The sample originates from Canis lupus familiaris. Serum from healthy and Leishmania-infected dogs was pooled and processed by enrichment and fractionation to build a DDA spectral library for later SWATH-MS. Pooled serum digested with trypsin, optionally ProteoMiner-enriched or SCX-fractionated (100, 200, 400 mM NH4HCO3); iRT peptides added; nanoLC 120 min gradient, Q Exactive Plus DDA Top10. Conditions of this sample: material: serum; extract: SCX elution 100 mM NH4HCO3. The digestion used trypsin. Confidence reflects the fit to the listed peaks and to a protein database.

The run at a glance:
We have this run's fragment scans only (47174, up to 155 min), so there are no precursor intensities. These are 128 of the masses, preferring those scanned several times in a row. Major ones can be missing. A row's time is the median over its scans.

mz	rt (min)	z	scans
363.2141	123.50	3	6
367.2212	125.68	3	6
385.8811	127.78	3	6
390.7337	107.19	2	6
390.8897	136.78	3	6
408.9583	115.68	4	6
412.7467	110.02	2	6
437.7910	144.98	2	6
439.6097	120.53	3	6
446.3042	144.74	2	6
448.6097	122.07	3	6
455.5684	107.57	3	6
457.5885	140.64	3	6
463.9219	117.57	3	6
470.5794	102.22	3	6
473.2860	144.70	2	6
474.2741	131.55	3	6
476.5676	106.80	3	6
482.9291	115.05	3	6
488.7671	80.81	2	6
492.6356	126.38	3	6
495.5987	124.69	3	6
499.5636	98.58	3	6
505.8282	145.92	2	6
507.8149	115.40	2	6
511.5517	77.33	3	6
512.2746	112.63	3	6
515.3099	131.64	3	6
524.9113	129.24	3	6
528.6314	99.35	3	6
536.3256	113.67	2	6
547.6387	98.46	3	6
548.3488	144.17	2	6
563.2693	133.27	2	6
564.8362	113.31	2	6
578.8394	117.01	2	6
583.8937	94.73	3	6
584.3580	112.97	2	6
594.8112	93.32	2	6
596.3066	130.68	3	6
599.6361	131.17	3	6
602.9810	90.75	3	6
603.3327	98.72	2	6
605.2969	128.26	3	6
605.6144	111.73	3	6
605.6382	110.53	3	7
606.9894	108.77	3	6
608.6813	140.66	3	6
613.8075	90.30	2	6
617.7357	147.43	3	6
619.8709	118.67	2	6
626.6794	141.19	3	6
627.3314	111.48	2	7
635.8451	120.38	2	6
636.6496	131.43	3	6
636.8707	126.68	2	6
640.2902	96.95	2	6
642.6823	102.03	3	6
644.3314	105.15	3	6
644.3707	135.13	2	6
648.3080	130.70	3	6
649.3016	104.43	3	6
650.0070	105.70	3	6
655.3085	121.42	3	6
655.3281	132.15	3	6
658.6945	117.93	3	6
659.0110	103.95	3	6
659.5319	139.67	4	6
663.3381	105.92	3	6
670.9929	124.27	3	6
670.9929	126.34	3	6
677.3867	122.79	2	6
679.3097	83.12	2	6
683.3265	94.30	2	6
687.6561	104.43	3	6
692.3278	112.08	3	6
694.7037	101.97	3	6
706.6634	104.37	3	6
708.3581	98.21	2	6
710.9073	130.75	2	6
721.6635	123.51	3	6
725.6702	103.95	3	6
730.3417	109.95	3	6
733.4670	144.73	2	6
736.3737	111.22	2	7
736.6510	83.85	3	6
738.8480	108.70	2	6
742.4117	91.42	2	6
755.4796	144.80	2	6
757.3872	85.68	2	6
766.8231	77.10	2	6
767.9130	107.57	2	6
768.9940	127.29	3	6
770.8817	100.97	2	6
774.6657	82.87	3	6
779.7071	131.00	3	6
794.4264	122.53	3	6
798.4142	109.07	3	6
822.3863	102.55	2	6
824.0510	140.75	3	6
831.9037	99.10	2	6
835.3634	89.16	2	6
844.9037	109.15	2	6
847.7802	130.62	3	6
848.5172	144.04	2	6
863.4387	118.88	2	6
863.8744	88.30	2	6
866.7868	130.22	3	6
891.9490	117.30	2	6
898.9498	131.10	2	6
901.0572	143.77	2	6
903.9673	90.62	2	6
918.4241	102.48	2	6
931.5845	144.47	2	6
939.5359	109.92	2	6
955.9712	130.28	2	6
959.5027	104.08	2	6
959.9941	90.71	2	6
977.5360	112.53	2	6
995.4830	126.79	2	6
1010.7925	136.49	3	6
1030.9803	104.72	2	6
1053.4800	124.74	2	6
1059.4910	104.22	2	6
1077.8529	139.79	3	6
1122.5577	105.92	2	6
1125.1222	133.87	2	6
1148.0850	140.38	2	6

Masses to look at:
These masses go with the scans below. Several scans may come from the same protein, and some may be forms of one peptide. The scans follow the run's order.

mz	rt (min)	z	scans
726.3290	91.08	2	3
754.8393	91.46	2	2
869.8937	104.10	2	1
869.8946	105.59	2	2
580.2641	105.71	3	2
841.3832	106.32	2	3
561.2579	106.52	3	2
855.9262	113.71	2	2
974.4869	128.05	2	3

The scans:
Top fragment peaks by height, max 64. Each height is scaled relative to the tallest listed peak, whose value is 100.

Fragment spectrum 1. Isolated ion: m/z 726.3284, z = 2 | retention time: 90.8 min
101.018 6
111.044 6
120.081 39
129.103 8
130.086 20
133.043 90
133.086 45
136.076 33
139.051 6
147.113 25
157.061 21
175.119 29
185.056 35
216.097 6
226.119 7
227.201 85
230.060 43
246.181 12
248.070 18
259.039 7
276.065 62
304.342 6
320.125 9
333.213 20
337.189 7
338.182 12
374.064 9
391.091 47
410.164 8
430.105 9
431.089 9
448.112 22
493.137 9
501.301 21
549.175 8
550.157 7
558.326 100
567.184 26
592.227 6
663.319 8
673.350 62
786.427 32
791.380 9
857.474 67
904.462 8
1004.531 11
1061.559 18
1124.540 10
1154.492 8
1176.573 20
Fragment assignments:
147.11	y1 +K
246.18	y2 +V
333.21	y3 +S
501.30	y5 +PA
558.33	y6 +G
673.35	y7 +D
786.43	y8 +I
857.47	y9 +A
1004.53	y10 +F
1061.56	y11 +G
1176.57	y12 +D
276.07	b2 +C[+57.0215]D
391.09	b3 +D
448.11	b4 +G
129.10	y1-H2O
130.09	y1-NH3
430.11	b4-H2O
133.04	a1
248.07	a2
226.12	internal GPA
320.13	internal DGF
120.08	Imm-F
Match: C[+57.0215]DDGFAIDGPASVK (confident, 99%)

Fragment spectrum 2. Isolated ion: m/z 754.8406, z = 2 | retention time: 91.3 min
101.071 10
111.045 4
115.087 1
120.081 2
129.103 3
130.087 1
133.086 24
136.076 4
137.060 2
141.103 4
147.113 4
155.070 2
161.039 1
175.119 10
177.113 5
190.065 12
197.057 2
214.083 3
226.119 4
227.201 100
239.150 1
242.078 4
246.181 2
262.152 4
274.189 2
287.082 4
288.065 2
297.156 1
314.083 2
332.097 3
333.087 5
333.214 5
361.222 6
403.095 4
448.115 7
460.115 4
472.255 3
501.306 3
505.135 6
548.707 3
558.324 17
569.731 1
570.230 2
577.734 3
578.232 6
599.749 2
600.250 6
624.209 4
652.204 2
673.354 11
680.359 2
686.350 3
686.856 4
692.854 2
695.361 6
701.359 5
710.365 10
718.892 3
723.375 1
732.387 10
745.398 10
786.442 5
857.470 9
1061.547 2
Compared with scan 1, the neutral mass is about 57.02 Da heavier. Shared peaks include scan 1's y2, y3, y5, y6, y7, y8, y9 and y11. Moved by the same mass: that scan's b2 to 333.09, b3 to 448.12, b4 to 505.14.
Fragment assignments:
147.11	y1 +K
246.18	y2 +V
333.21	y3 +S
501.31	y5 +PA
558.32	y6 +G
673.35	y7 +D
786.44	y8 +I
857.47	y9 +A
1061.55	y11 +GF
333.09	b2 +[+57.0215]-C[+57.0215]D
448.12	b3 +D
505.14	b4 +G
652.20	b5 +F
129.10	y1-H2O
130.09	y1-NH3
190.07	a1
624.21	a5
226.12	internal GPA
120.08	Imm-F
Match: [+57.0215]-C[+57.0215]DDGFAIDGPASVK (leaning, 75%); alternatively C[+57.0215]D[+57.0215]DGFAIDGPASVK (doubtful, 15%)

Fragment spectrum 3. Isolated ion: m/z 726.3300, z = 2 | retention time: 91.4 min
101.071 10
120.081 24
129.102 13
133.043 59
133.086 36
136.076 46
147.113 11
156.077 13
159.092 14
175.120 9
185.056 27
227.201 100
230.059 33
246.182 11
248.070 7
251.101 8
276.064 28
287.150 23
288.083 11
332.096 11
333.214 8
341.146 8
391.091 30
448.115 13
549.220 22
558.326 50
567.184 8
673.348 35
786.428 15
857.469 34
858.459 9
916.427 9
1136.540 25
The same precursor as scan 1. The peaks in common include that scan's b4, y1, y2, y3, y6, y7, y8 and y9.
Fragment assignments:
147.11	y1 +K
246.18	y2 +V
333.21	y3 +S
558.33	y6 +GPA
673.35	y7 +D
786.43	y8 +I
857.47	y9 +A
276.06	b2 +C[+57.0215]D
391.09	b3 +D
448.12	b4 +G
129.10	y1-H2O
133.04	a1
248.07	a2
288.08	internal DDG
341.15	internal DGPA
120.08	Imm-F
Match: C[+57.0215]DDGFAIDGPASVK (confident, 99%)

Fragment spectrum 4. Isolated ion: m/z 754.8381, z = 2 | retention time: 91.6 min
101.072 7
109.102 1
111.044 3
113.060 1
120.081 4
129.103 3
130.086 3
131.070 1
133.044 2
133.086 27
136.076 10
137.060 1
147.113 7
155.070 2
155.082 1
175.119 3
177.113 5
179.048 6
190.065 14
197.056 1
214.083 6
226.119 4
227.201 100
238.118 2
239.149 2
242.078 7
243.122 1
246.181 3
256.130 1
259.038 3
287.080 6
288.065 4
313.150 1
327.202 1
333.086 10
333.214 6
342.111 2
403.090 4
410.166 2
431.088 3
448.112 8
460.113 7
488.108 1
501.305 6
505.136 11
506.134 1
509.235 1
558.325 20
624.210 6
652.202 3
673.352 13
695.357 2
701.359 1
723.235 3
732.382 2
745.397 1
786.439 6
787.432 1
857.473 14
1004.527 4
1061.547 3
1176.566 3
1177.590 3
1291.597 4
Against scan 3, this peptide measures about 57.02 Da heavier. Recurring here: scan 3's y1, y2, y3, y6, y7, y8 and y9. Moved by the same mass: that scan's b2 to 333.09, b3 to 448.11, b4 to 505.14.
Fragment assignments:
147.11	y1 +K
246.18	y2 +V
333.21	y3 +S
501.31	y5 +PA
558.33	y6 +G
673.35	y7 +D
786.44	y8 +I
857.47	y9 +A
1004.53	y10 +F
1061.55	y11 +G
1291.60	y13 +DD
333.09	b2 +[+57.0215]-C[+57.0215]D
448.11	b3 +D
505.14	b4 +G
652.20	b5 +F
723.24	b6 +A
129.10	y1-H2O
130.09	y1-NH3
190.07	a1
624.21	a5
226.12	internal GPA
238.12	internal PAS-H2O
256.13	internal PAS
313.15	internal GPAS
120.08	Imm-F
133.04	Imm-C(cam)
Match: [+57.0215]-C[+57.0215]DDGFAIDGPASVK (leaning, 80%); alternatively C[+57.0215]D[+57.0215]DGFAIDGPASVK (doubtful, 10%)

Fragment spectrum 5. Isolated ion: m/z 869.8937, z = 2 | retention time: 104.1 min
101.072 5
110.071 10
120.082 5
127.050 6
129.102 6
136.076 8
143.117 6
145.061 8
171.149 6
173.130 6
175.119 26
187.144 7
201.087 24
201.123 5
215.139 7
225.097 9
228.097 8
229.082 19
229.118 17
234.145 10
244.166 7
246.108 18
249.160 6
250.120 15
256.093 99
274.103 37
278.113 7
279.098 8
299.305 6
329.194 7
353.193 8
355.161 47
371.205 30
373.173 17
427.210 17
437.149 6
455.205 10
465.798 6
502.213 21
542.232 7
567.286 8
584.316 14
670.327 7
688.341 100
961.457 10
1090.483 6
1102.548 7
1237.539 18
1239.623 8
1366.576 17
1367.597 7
Fragment assignments:
234.15	y2 +SK
371.21	y3 +H
688.34	y6 +PGY
961.46	y8 +C[+57.0215]I
274.10	b2 +[+57.0215]-DT
373.17	b3 +V
502.21	b4 +E
129.10	y1-H2O
353.19	y3-H2O
670.33	y6-H2O
256.09	b2-H2O
355.16	b3-H2O
145.06	a1
246.11	a2
173.13	internal TV-CO
201.12	internal TV
225.10	internal HS
229.12	internal VE
437.15	internal FEC[+57.0215]
455.21	internal PGYH
542.23	internal PGYHS
110.07	Imm-H
120.08	Imm-F
136.08	Imm-Y
Match: [+57.0215]-DTVEFEC[+57.0215]IPGYHSK (tentative, 60%); alternatively D[+57.0215]TVEFEC[+57.0215]IPGYHSK (doubtful, 15%)

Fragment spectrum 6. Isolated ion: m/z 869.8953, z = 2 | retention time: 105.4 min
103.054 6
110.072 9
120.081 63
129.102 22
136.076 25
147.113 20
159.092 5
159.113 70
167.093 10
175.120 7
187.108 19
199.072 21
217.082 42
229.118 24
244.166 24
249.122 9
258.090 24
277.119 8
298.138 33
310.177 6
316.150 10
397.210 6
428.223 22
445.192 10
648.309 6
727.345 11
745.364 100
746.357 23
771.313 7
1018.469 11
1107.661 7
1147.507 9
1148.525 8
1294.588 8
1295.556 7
Fragment assignments:
147.11	y1 +K
428.22	y3 +H[+57.0215]S
648.31	y5 +GY
745.36	y6 +P
1018.47	y8 +C[+57.0215]I
1294.59	y10 +FE
217.08	b2 +DT
316.15	b3 +V
445.19	b4 +E
129.10	y1-H2O
727.35	y6-H2O
199.07	b2-H2O
298.14	b3-H2O
229.12	internal VE
249.12	internal EF-CO
277.12	internal EF
110.07	Imm-H
120.08	Imm-F
136.08	Imm-Y
Match: DTVEFEC[+57.0215]IPGYH[+57.0215]SK (leaning, 75%)

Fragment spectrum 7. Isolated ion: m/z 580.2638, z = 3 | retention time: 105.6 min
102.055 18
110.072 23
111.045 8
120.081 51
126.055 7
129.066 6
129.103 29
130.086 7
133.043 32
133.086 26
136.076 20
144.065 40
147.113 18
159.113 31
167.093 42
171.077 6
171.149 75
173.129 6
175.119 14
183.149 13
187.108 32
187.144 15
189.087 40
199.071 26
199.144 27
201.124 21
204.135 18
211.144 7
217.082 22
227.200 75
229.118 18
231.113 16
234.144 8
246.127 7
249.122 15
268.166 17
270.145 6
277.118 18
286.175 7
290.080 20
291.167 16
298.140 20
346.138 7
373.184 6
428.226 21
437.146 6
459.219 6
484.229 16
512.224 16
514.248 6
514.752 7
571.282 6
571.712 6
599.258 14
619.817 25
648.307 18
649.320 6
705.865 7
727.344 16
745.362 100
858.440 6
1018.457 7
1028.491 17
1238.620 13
Fragment assignments:
147.11	y1 +K
234.14	y2 +S
428.23	y3 +H[+57.0215]
648.31	y5 +GY
745.36	y6 +P
373.18	y6 2+
858.44	y7 +I
217.08	b2 +DT
129.10	y1-H2O
130.09	y1-NH3
727.34	y6-H2O
199.07	b2-H2O
298.14	b3-H2O
189.09	a2
268.17	internal IPG
437.15	internal FEC[+57.0215]
512.22	internal PGYH[+57.0215]
599.26	internal PGYH[+57.0215]S
102.06	Imm-E
110.07	Imm-H
120.08	Imm-F
133.04	Imm-C(cam)
136.08	Imm-Y
Match: DTVEFEC[+57.0215]IPGYH[+57.0215]SK (leaning, 75%)

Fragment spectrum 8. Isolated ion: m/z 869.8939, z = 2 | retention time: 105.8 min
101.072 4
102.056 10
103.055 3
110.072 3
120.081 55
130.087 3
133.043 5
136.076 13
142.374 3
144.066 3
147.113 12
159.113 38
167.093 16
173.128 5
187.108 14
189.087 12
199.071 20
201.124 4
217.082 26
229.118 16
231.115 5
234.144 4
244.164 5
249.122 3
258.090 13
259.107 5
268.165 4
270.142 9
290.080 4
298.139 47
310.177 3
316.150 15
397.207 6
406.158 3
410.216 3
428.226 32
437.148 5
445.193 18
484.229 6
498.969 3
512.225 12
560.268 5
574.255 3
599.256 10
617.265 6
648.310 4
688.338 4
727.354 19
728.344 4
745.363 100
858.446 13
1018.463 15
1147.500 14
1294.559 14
Fragment assignments:
147.11	y1 +K
234.14	y2 +S
428.23	y3 +H[+57.0215]
648.31	y5 +GY
745.36	y6 +P
858.45	y7 +I
217.08	b2 +DT
316.15	b3 +V
445.19	b4 +E
130.09	y1-NH3
410.22	y3-H2O
727.35	y6-H2O
728.34	y6-NH3
199.07	b2-H2O
298.14	b3-H2O
189.09	a2
173.13	internal TV-CO
201.12	internal TV
229.12	internal VE
268.17	internal IPG
290.08	internal EC[+57.0215]
406.16	internal EFE
437.15	internal FEC[+57.0215]
512.23	internal PGYH[+57.0215]
599.26	internal PGYH[+57.0215]S
102.06	Imm-E
110.07	Imm-H
120.08	Imm-F
133.04	Imm-C(cam)
136.08	Imm-Y
Match: DTVEFEC[+57.0215]IPGYH[+57.0215]SK (fairly confident, 90%)

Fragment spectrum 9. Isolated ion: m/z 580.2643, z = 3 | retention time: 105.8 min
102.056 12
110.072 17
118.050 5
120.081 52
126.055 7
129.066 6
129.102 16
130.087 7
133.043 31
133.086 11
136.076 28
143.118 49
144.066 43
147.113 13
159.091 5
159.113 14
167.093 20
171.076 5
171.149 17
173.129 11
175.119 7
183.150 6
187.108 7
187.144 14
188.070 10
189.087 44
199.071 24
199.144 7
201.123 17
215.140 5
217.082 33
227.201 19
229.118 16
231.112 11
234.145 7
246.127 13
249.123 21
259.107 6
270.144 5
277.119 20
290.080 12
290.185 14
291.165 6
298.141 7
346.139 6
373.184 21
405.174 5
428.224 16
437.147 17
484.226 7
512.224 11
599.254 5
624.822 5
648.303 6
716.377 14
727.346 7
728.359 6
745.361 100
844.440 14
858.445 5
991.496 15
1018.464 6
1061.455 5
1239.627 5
Same neutral mass as scan 8, in a different charge state and at about the same time. Recurring here: that scan's b2, y1, y2, y3, y5, y6 and y7.
Fragment assignments:
147.11	y1 +K
234.15	y2 +S
428.22	y3 +H[+57.0215]
648.30	y5 +GY
745.36	y6 +P
373.18	y6 2+
858.45	y7 +I
1018.46	y8 +C[+57.0215]
217.08	b2 +DT
129.10	y1-H2O
130.09	y1-NH3
727.35	y6-H2O
199.07	b2-H2O
298.14	b3-H2O
189.09	a2
173.13	internal TV-CO
201.12	internal TV
229.12	internal VE
249.12	internal EF-CO
259.11	internal EF-H2O
277.12	internal EF
290.08	internal EC[+57.0215]
437.15	internal FEC[+57.0215]
512.22	internal PGYH[+57.0215]
599.25	internal PGYH[+57.0215]S
102.06	Imm-E
110.07	Imm-H
120.08	Imm-F
133.04	Imm-C(cam)
136.08	Imm-Y
Match: DTVEFEC[+57.0215]IPGYH[+57.0215]SK (leaning, 70%)

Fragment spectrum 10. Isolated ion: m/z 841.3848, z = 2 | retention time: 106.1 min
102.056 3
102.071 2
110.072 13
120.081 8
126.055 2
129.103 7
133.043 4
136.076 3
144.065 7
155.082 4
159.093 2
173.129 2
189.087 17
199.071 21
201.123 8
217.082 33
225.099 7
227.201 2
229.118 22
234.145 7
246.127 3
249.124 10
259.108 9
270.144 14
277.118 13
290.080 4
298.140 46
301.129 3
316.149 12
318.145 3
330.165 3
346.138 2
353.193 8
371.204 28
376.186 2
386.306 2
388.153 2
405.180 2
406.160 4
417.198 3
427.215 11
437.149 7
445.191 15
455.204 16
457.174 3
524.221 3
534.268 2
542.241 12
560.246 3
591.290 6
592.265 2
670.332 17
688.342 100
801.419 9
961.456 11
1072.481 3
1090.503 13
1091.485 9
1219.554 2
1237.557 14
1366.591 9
Compared with scan 8, this peptide measures about 57.02 Da lighter. The peaks in common include scan 8's b2, b3, b4 and y2. Shifted by that mass: scan 8's y3 to 371.20, y5 to 591.29, y6 to 688.34, y7 to 801.42.
Fragment assignments:
234.15	y2 +SK
371.20	y3 +H
534.27	y4 +Y
591.29	y5 +G
688.34	y6 +P
801.42	y7 +I
961.46	y8 +C[+57.0215]
1090.50	y9 +E
1237.56	y10 +F
1366.59	y11 +E
217.08	b2 +DT
316.15	b3 +V
445.19	b4 +E
592.27	b5 +F
1091.49	b9
129.10	y1-H2O
353.19	y3-H2O
670.33	y6-H2O
1072.48	y9-H2O
1219.55	y10-H2O
199.07	b2-H2O
298.14	b3-H2O
189.09	a2
417.20	a4
155.08	internal PG
173.13	internal TV-CO
201.12	internal TV
225.10	internal HS
229.12	internal VE
249.12	internal EF-CO
259.11	internal EF-H2O
277.12	internal EF
290.08	internal EC[+57.0215]
301.13	internal YH
318.15	internal PGY
330.17	internal TVE
376.19	internal VEF
388.15	internal EFE-H2O
406.16	internal EFE
437.15	internal FEC[+57.0215]
455.20	internal PGYH
102.06	Imm-E
110.07	Imm-H
120.08	Imm-F
133.04	Imm-C(cam)
136.08	Imm-Y
Match: DTVEFEC[+57.0215]IPGYHSK (confident, 99%)

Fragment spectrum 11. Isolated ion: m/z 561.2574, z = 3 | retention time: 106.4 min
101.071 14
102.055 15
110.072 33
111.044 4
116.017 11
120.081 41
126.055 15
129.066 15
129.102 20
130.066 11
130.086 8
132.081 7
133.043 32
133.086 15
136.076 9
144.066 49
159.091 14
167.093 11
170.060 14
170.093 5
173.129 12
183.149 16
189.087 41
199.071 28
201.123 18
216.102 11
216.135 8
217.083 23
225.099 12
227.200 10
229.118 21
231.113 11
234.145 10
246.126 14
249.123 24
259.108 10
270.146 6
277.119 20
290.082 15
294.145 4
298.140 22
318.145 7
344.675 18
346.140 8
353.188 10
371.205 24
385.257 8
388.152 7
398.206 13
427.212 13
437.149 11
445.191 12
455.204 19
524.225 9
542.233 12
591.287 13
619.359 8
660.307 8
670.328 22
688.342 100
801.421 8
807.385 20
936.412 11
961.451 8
The same neutral mass as scan 10, in a different charge state and at about the same time. The peaks in common include that scan's b2, b4, y2, y3, y5, y6, y7 and y8.
Fragment assignments:
234.15	y2 +SK
371.21	y3 +H
591.29	y5 +GY
688.34	y6 +P
344.68	y6 2+
801.42	y7 +I
961.45	y8 +C[+57.0215]
217.08	b2 +DT
445.19	b4 +VE
129.10	y1-H2O
130.09	y1-NH3
216.14	y2-H2O
353.19	y3-H2O
670.33	y6-H2O
199.07	b2-H2O
298.14	b3-H2O
189.09	a2
173.13	internal TV-CO
201.12	internal TV
225.10	internal HS
229.12	internal VE
249.12	internal EF-CO
259.11	internal EF-H2O
277.12	internal EF
290.08	internal EC[+57.0215]
318.15	internal PGY
437.15	internal FEC[+57.0215]
455.20	internal PGYH
542.23	internal PGYHS
102.06	Imm-E
110.07	Imm-H
120.08	Imm-F
133.04	Imm-C(cam)
136.08	Imm-Y
Match: DTVEFEC[+57.0215]IPGYHSK (confident, 99%)

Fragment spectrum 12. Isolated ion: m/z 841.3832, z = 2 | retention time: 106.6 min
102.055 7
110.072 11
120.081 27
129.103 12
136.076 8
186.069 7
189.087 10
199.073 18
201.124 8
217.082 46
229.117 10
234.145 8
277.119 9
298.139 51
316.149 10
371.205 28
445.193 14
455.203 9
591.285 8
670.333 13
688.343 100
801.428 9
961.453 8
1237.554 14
The same neutral mass as scan 11, at another charge and at about the same time. Shared peaks include that scan's b2, b4, y2, y3, y5, y6, y7 and y8.
Fragment assignments:
234.15	y2 +SK
371.21	y3 +H
591.29	y5 +GY
688.34	y6 +P
801.43	y7 +I
961.45	y8 +C[+57.0215]
1237.55	y10 +FE
217.08	b2 +DT
316.15	b3 +V
445.19	b4 +E
129.10	y1-H2O
670.33	y6-H2O
199.07	b2-H2O
298.14	b3-H2O
189.09	a2
201.12	internal TV
229.12	internal VE
277.12	internal EF
455.20	internal PGYH
102.06	Imm-E
110.07	Imm-H
120.08	Imm-F
136.08	Imm-Y
Match: DTVEFEC[+57.0215]IPGYHSK (confident, 99%)

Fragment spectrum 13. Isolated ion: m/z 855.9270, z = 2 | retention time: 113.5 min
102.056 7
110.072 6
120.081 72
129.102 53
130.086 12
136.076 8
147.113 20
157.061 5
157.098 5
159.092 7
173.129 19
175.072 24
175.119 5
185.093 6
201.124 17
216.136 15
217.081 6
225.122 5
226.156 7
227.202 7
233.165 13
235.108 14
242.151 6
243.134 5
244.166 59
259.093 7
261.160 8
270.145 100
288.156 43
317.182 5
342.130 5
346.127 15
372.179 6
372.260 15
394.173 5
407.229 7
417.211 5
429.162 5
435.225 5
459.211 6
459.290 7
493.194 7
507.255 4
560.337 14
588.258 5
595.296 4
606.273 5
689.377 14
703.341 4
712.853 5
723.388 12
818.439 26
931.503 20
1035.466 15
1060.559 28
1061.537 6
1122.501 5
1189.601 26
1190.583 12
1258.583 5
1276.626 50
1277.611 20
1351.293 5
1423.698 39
Fragment assignments:
147.11	y1 +K
244.17	y2 +P
372.26	y3 +K
459.29	y4 +S
560.34	y5 +T
689.38	y6 +E
818.44	y7 +E
931.50	y8 +I
1060.56	y9 +E
1189.60	y10 +E
595.30	y10 2+
1276.63	y11 +S
1423.70	y12 +F
175.07	b2 +SS
288.16	b3 +I
435.23	b4 +F
129.10	y1-H2O
130.09	y1-NH3
226.16	y2-H2O
703.34	y12-H2O 2+
157.06	b2-H2O
270.15	b3-H2O
417.21	b4-H2O
407.23	a4
173.13	internal SI-CO
201.12	internal SI
216.14	internal SK
217.08	internal SE
225.12	internal EI-H2O
233.17	internal IF-CO
235.11	internal FS
243.13	internal EI
259.09	internal EE
261.16	internal IF
317.18	internal TSK
346.13	internal SEE
372.18	internal EEI
459.21	internal SEEI
493.19	internal FSEE
102.06	Imm-E
120.08	Imm-F
Match: SSIFSEEIEETSKPK (confident, 99%)

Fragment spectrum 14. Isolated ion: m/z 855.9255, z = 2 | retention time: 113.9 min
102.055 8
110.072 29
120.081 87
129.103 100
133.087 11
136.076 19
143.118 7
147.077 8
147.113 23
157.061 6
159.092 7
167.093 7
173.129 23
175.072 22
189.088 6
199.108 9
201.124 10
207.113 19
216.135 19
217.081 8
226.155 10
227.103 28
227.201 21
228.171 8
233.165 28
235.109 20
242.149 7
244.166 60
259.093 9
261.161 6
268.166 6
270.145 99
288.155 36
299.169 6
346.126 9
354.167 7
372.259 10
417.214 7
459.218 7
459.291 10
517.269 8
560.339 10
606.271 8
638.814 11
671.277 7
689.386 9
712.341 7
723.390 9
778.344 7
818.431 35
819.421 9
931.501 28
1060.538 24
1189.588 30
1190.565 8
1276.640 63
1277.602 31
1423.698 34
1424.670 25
Same precursor as scan 13 and at about the same time. Shared peaks include that scan's y5, y6, y7, y8, y9, y10, y11 and y12.
Fragment assignments:
147.11	y1 +K
244.17	y2 +P
372.26	y3 +K
459.29	y4 +S
560.34	y5 +T
689.39	y6 +E
818.43	y7 +E
931.50	y8 +I
1060.54	y9 +E
1189.59	y10 +E
1276.64	y11 +S
638.81	y11 2+
1423.70	y12 +F
712.34	y12 2+
175.07	b2 +SS
288.16	b3 +I
129.10	y1-H2O
226.16	y2-H2O
157.06	b2-H2O
270.15	b3-H2O
417.21	b4-H2O
147.08	a2
173.13	internal SI-CO
189.09	internal TS
201.12	internal SI
207.11	internal FS-CO
216.14	internal SK
217.08	internal SE
233.17	internal IF-CO
235.11	internal FS
259.09	internal EE
261.16	internal IF
346.13	internal SEE
102.06	Imm-E
120.08	Imm-F
Match: SSIFSEEIEETSKPK (confident, 99%)

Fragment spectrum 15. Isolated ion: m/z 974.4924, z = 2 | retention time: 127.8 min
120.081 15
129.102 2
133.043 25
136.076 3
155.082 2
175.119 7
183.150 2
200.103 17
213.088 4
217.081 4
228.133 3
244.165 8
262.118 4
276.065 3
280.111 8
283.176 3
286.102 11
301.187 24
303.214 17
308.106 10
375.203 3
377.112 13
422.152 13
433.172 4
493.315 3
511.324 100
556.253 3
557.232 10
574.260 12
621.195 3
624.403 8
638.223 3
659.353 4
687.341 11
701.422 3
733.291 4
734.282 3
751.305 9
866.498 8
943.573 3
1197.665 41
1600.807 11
Fragment assignments:
244.17	y2 +PK
301.19	y3 +G
511.32	y5 +PI
624.40	y6 +I
866.50	y9 +GNA
1197.67	y12 +PSF
217.08	b2 +TD
377.11	b3 +C[+57.0215]
638.22	b5 +FN
751.31	b6 +L
129.10	y1-H2O
283.18	y3-H2O
621.20	b5-NH3
733.29	b6-H2O
734.28	b6-NH3
155.08	internal GP
228.13	internal NL
262.12	internal FN
276.07	internal DC[+57.0215]
280.11	internal C[+57.0215]F-CO
308.11	internal C[+57.0215]F
375.20	internal FNL
422.15	internal C[+57.0215]FN
574.26	internal PSFGNA
120.08	Imm-F
133.04	Imm-C(cam)
Match: TDC[+57.0215]FNLPSFGNAIPIGPK (confident, 99%)

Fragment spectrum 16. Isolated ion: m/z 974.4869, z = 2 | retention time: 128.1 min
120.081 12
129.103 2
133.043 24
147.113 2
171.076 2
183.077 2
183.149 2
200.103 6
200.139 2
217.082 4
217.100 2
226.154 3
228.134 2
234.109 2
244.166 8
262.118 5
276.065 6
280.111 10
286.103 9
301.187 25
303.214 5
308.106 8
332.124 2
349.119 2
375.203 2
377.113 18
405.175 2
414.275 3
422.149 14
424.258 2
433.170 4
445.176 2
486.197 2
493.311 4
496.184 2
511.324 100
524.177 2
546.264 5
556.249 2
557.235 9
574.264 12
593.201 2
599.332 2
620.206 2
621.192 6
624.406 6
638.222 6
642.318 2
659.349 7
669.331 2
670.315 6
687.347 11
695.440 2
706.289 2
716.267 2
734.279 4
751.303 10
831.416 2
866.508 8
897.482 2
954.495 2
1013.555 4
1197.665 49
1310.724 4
The same precursor as scan 15 and at about the same time. Recurring here: that scan's b5, b6, y2, y3, y5, y6, y9 and y12.
Fragment assignments:
147.11	y1 +K
244.17	y2 +P
301.19	y3 +G
414.28	y4 +I
511.32	y5 +P
624.41	y6 +I
695.44	y7 +A
866.51	y9 +GN
1197.67	y12 +PSF
599.33	y12 2+
1310.72	y13 +L
217.08	b2 +TD
377.11	b3 +C[+57.0215]
524.18	b4 +F
638.22	b5 +N
751.30	b6 +L
129.10	y1-H2O
226.15	y2-H2O
620.21	b5-H2O
621.19	b5-NH3
734.28	b6-NH3
349.12	a3
496.18	a4
200.14	internal NL-CO
228.13	internal NL
262.12	internal FN
276.07	internal DC[+57.0215]
280.11	internal C[+57.0215]F-CO
308.11	internal C[+57.0215]F
375.20	internal FNL
422.15	internal C[+57.0215]FN
574.26	internal PSFGNA
120.08	Imm-F
133.04	Imm-C(cam)
Match: TDC[+57.0215]FNLPSFGNAIPIGPK (confident, 99%)

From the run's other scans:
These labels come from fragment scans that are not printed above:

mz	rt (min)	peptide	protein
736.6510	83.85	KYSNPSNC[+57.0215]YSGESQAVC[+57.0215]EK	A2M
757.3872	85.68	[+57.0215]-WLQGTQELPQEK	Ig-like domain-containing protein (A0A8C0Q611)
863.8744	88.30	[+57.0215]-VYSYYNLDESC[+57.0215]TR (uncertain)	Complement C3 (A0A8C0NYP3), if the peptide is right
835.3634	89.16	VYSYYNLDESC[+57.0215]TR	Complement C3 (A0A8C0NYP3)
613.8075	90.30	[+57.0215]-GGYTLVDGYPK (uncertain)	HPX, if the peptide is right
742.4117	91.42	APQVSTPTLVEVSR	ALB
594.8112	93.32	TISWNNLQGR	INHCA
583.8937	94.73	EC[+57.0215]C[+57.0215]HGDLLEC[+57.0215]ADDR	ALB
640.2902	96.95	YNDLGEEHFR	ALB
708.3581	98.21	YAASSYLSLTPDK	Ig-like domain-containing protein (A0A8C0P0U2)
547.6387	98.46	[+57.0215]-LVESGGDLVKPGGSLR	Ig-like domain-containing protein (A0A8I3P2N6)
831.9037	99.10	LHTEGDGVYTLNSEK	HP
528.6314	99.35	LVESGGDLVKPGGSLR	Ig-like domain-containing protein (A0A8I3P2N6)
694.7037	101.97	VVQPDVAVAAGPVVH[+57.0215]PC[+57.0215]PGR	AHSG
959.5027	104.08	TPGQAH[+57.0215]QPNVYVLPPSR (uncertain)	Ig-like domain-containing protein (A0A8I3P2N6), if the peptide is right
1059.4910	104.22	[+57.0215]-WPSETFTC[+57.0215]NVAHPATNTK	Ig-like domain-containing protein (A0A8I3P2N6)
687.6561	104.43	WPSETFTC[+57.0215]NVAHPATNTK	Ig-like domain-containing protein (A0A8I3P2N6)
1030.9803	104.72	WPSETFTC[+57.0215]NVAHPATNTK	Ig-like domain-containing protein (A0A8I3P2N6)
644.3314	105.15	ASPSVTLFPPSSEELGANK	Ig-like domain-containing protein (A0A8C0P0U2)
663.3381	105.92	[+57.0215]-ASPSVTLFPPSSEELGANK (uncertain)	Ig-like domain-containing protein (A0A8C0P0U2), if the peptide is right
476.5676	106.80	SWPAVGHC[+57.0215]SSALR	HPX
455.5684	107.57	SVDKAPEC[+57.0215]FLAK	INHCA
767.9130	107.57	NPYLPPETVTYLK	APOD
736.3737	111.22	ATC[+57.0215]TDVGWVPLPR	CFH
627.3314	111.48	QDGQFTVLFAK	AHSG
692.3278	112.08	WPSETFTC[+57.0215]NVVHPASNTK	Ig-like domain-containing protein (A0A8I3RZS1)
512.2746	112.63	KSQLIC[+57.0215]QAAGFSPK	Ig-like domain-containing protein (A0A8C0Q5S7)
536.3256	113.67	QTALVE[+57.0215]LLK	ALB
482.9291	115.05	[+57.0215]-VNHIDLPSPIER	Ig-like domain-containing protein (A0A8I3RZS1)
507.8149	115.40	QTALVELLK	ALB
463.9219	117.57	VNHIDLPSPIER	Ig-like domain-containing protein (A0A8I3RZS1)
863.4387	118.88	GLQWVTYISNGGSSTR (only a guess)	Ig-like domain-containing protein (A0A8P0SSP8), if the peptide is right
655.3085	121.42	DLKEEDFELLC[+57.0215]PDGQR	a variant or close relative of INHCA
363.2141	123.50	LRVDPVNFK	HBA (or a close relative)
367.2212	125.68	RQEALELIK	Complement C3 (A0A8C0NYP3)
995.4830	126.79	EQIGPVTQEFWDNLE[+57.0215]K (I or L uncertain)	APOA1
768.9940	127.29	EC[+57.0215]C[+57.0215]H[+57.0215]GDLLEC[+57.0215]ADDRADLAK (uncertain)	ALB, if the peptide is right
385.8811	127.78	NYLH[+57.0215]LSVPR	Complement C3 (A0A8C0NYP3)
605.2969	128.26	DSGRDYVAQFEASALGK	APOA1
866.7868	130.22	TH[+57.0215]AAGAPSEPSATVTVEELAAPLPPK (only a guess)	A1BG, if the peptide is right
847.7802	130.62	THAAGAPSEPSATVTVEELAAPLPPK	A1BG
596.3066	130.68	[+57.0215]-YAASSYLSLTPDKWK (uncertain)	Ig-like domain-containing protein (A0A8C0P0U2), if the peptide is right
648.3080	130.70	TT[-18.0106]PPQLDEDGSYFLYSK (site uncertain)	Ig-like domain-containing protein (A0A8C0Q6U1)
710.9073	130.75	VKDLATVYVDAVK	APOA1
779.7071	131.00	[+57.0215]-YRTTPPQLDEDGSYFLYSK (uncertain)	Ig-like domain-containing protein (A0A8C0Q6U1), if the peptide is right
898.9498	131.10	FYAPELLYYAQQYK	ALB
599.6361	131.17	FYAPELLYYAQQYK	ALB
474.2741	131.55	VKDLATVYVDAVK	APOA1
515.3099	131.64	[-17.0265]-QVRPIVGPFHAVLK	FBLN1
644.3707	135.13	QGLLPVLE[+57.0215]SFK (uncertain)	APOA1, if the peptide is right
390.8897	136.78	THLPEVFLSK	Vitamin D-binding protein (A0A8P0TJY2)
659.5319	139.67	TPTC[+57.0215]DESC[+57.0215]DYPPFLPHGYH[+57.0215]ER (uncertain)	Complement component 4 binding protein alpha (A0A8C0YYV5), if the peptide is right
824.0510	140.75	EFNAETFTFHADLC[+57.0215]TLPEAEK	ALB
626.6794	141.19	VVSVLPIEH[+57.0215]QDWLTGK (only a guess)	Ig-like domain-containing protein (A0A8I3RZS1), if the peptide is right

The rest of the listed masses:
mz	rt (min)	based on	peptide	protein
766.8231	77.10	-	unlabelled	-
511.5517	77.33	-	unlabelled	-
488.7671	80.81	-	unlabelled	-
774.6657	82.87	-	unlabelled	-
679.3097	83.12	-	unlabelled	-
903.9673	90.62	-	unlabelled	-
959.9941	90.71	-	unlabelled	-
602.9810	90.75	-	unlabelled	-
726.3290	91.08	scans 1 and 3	C[+57.0215]DDGFAIDGPASVK	CFH
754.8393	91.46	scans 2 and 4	[+57.0215]-C[+57.0215]DDGFAIDGPASVK (site uncertain)	CFH
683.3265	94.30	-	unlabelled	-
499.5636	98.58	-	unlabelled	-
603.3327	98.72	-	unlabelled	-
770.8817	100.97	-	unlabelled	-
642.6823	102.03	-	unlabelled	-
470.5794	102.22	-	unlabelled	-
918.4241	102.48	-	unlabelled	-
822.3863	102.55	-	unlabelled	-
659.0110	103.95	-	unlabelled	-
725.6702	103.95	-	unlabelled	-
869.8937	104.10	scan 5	[+57.0215]-DTVEFEC[+57.0215]IPGYHSK (uncertain)	CFH, if the peptide is right
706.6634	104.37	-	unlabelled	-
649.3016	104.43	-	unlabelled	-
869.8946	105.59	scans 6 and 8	DTVEFEC[+57.0215]IPGYH[+57.0215]SK	CFH
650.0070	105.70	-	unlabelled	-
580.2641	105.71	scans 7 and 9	DTVEFEC[+57.0215]IPGYH[+57.0215]SK (uncertain)	CFH, if the peptide is right
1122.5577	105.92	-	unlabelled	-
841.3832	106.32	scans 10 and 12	DTVEFEC[+57.0215]IPGYHSK	CFH
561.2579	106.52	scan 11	DTVEFEC[+57.0215]IPGYHSK	CFH
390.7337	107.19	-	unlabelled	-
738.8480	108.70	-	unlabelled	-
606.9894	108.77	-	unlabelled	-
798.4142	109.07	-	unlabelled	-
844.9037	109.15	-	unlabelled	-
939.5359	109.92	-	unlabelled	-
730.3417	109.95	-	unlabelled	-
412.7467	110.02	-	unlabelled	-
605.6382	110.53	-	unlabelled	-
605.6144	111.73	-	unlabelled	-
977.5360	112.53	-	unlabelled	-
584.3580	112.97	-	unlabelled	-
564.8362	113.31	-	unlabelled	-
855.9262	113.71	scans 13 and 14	SSIFSEEIEETSKPK	CFH
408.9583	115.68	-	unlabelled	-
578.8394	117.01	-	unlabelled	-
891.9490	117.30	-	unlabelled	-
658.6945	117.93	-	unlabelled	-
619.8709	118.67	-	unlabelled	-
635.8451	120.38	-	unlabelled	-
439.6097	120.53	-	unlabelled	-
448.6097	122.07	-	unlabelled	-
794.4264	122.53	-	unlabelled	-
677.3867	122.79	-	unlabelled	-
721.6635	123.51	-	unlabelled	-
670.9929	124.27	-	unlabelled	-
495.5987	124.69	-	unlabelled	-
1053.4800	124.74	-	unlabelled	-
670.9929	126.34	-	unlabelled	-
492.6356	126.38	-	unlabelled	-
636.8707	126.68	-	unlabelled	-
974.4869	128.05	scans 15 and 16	TDC[+57.0215]FNLPSFGNAIPIGPK	CFH
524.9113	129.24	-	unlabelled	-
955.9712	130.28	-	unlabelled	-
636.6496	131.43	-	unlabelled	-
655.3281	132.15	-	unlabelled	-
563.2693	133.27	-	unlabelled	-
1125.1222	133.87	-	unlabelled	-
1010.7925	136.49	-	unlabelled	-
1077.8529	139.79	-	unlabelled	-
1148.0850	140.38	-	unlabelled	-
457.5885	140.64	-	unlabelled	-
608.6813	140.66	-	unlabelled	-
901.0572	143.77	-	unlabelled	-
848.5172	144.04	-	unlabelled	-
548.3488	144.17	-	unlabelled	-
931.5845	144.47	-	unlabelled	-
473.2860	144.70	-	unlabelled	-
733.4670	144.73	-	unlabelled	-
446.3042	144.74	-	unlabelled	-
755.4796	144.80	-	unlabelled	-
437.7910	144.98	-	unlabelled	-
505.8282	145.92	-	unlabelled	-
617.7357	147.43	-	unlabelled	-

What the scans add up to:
- Scans 1, 2, 3, 4, 8, 10, 11, 12, 13, 14, 15 and 16: 4 peptides of Complement factor H (CFH, A0A8C0S2A6). These scans cover residues 879-893, 964-977, 992-1009 and 1199-1212 of its 1233 residues. Scans 5, 6, 7 and 9 may belong here too.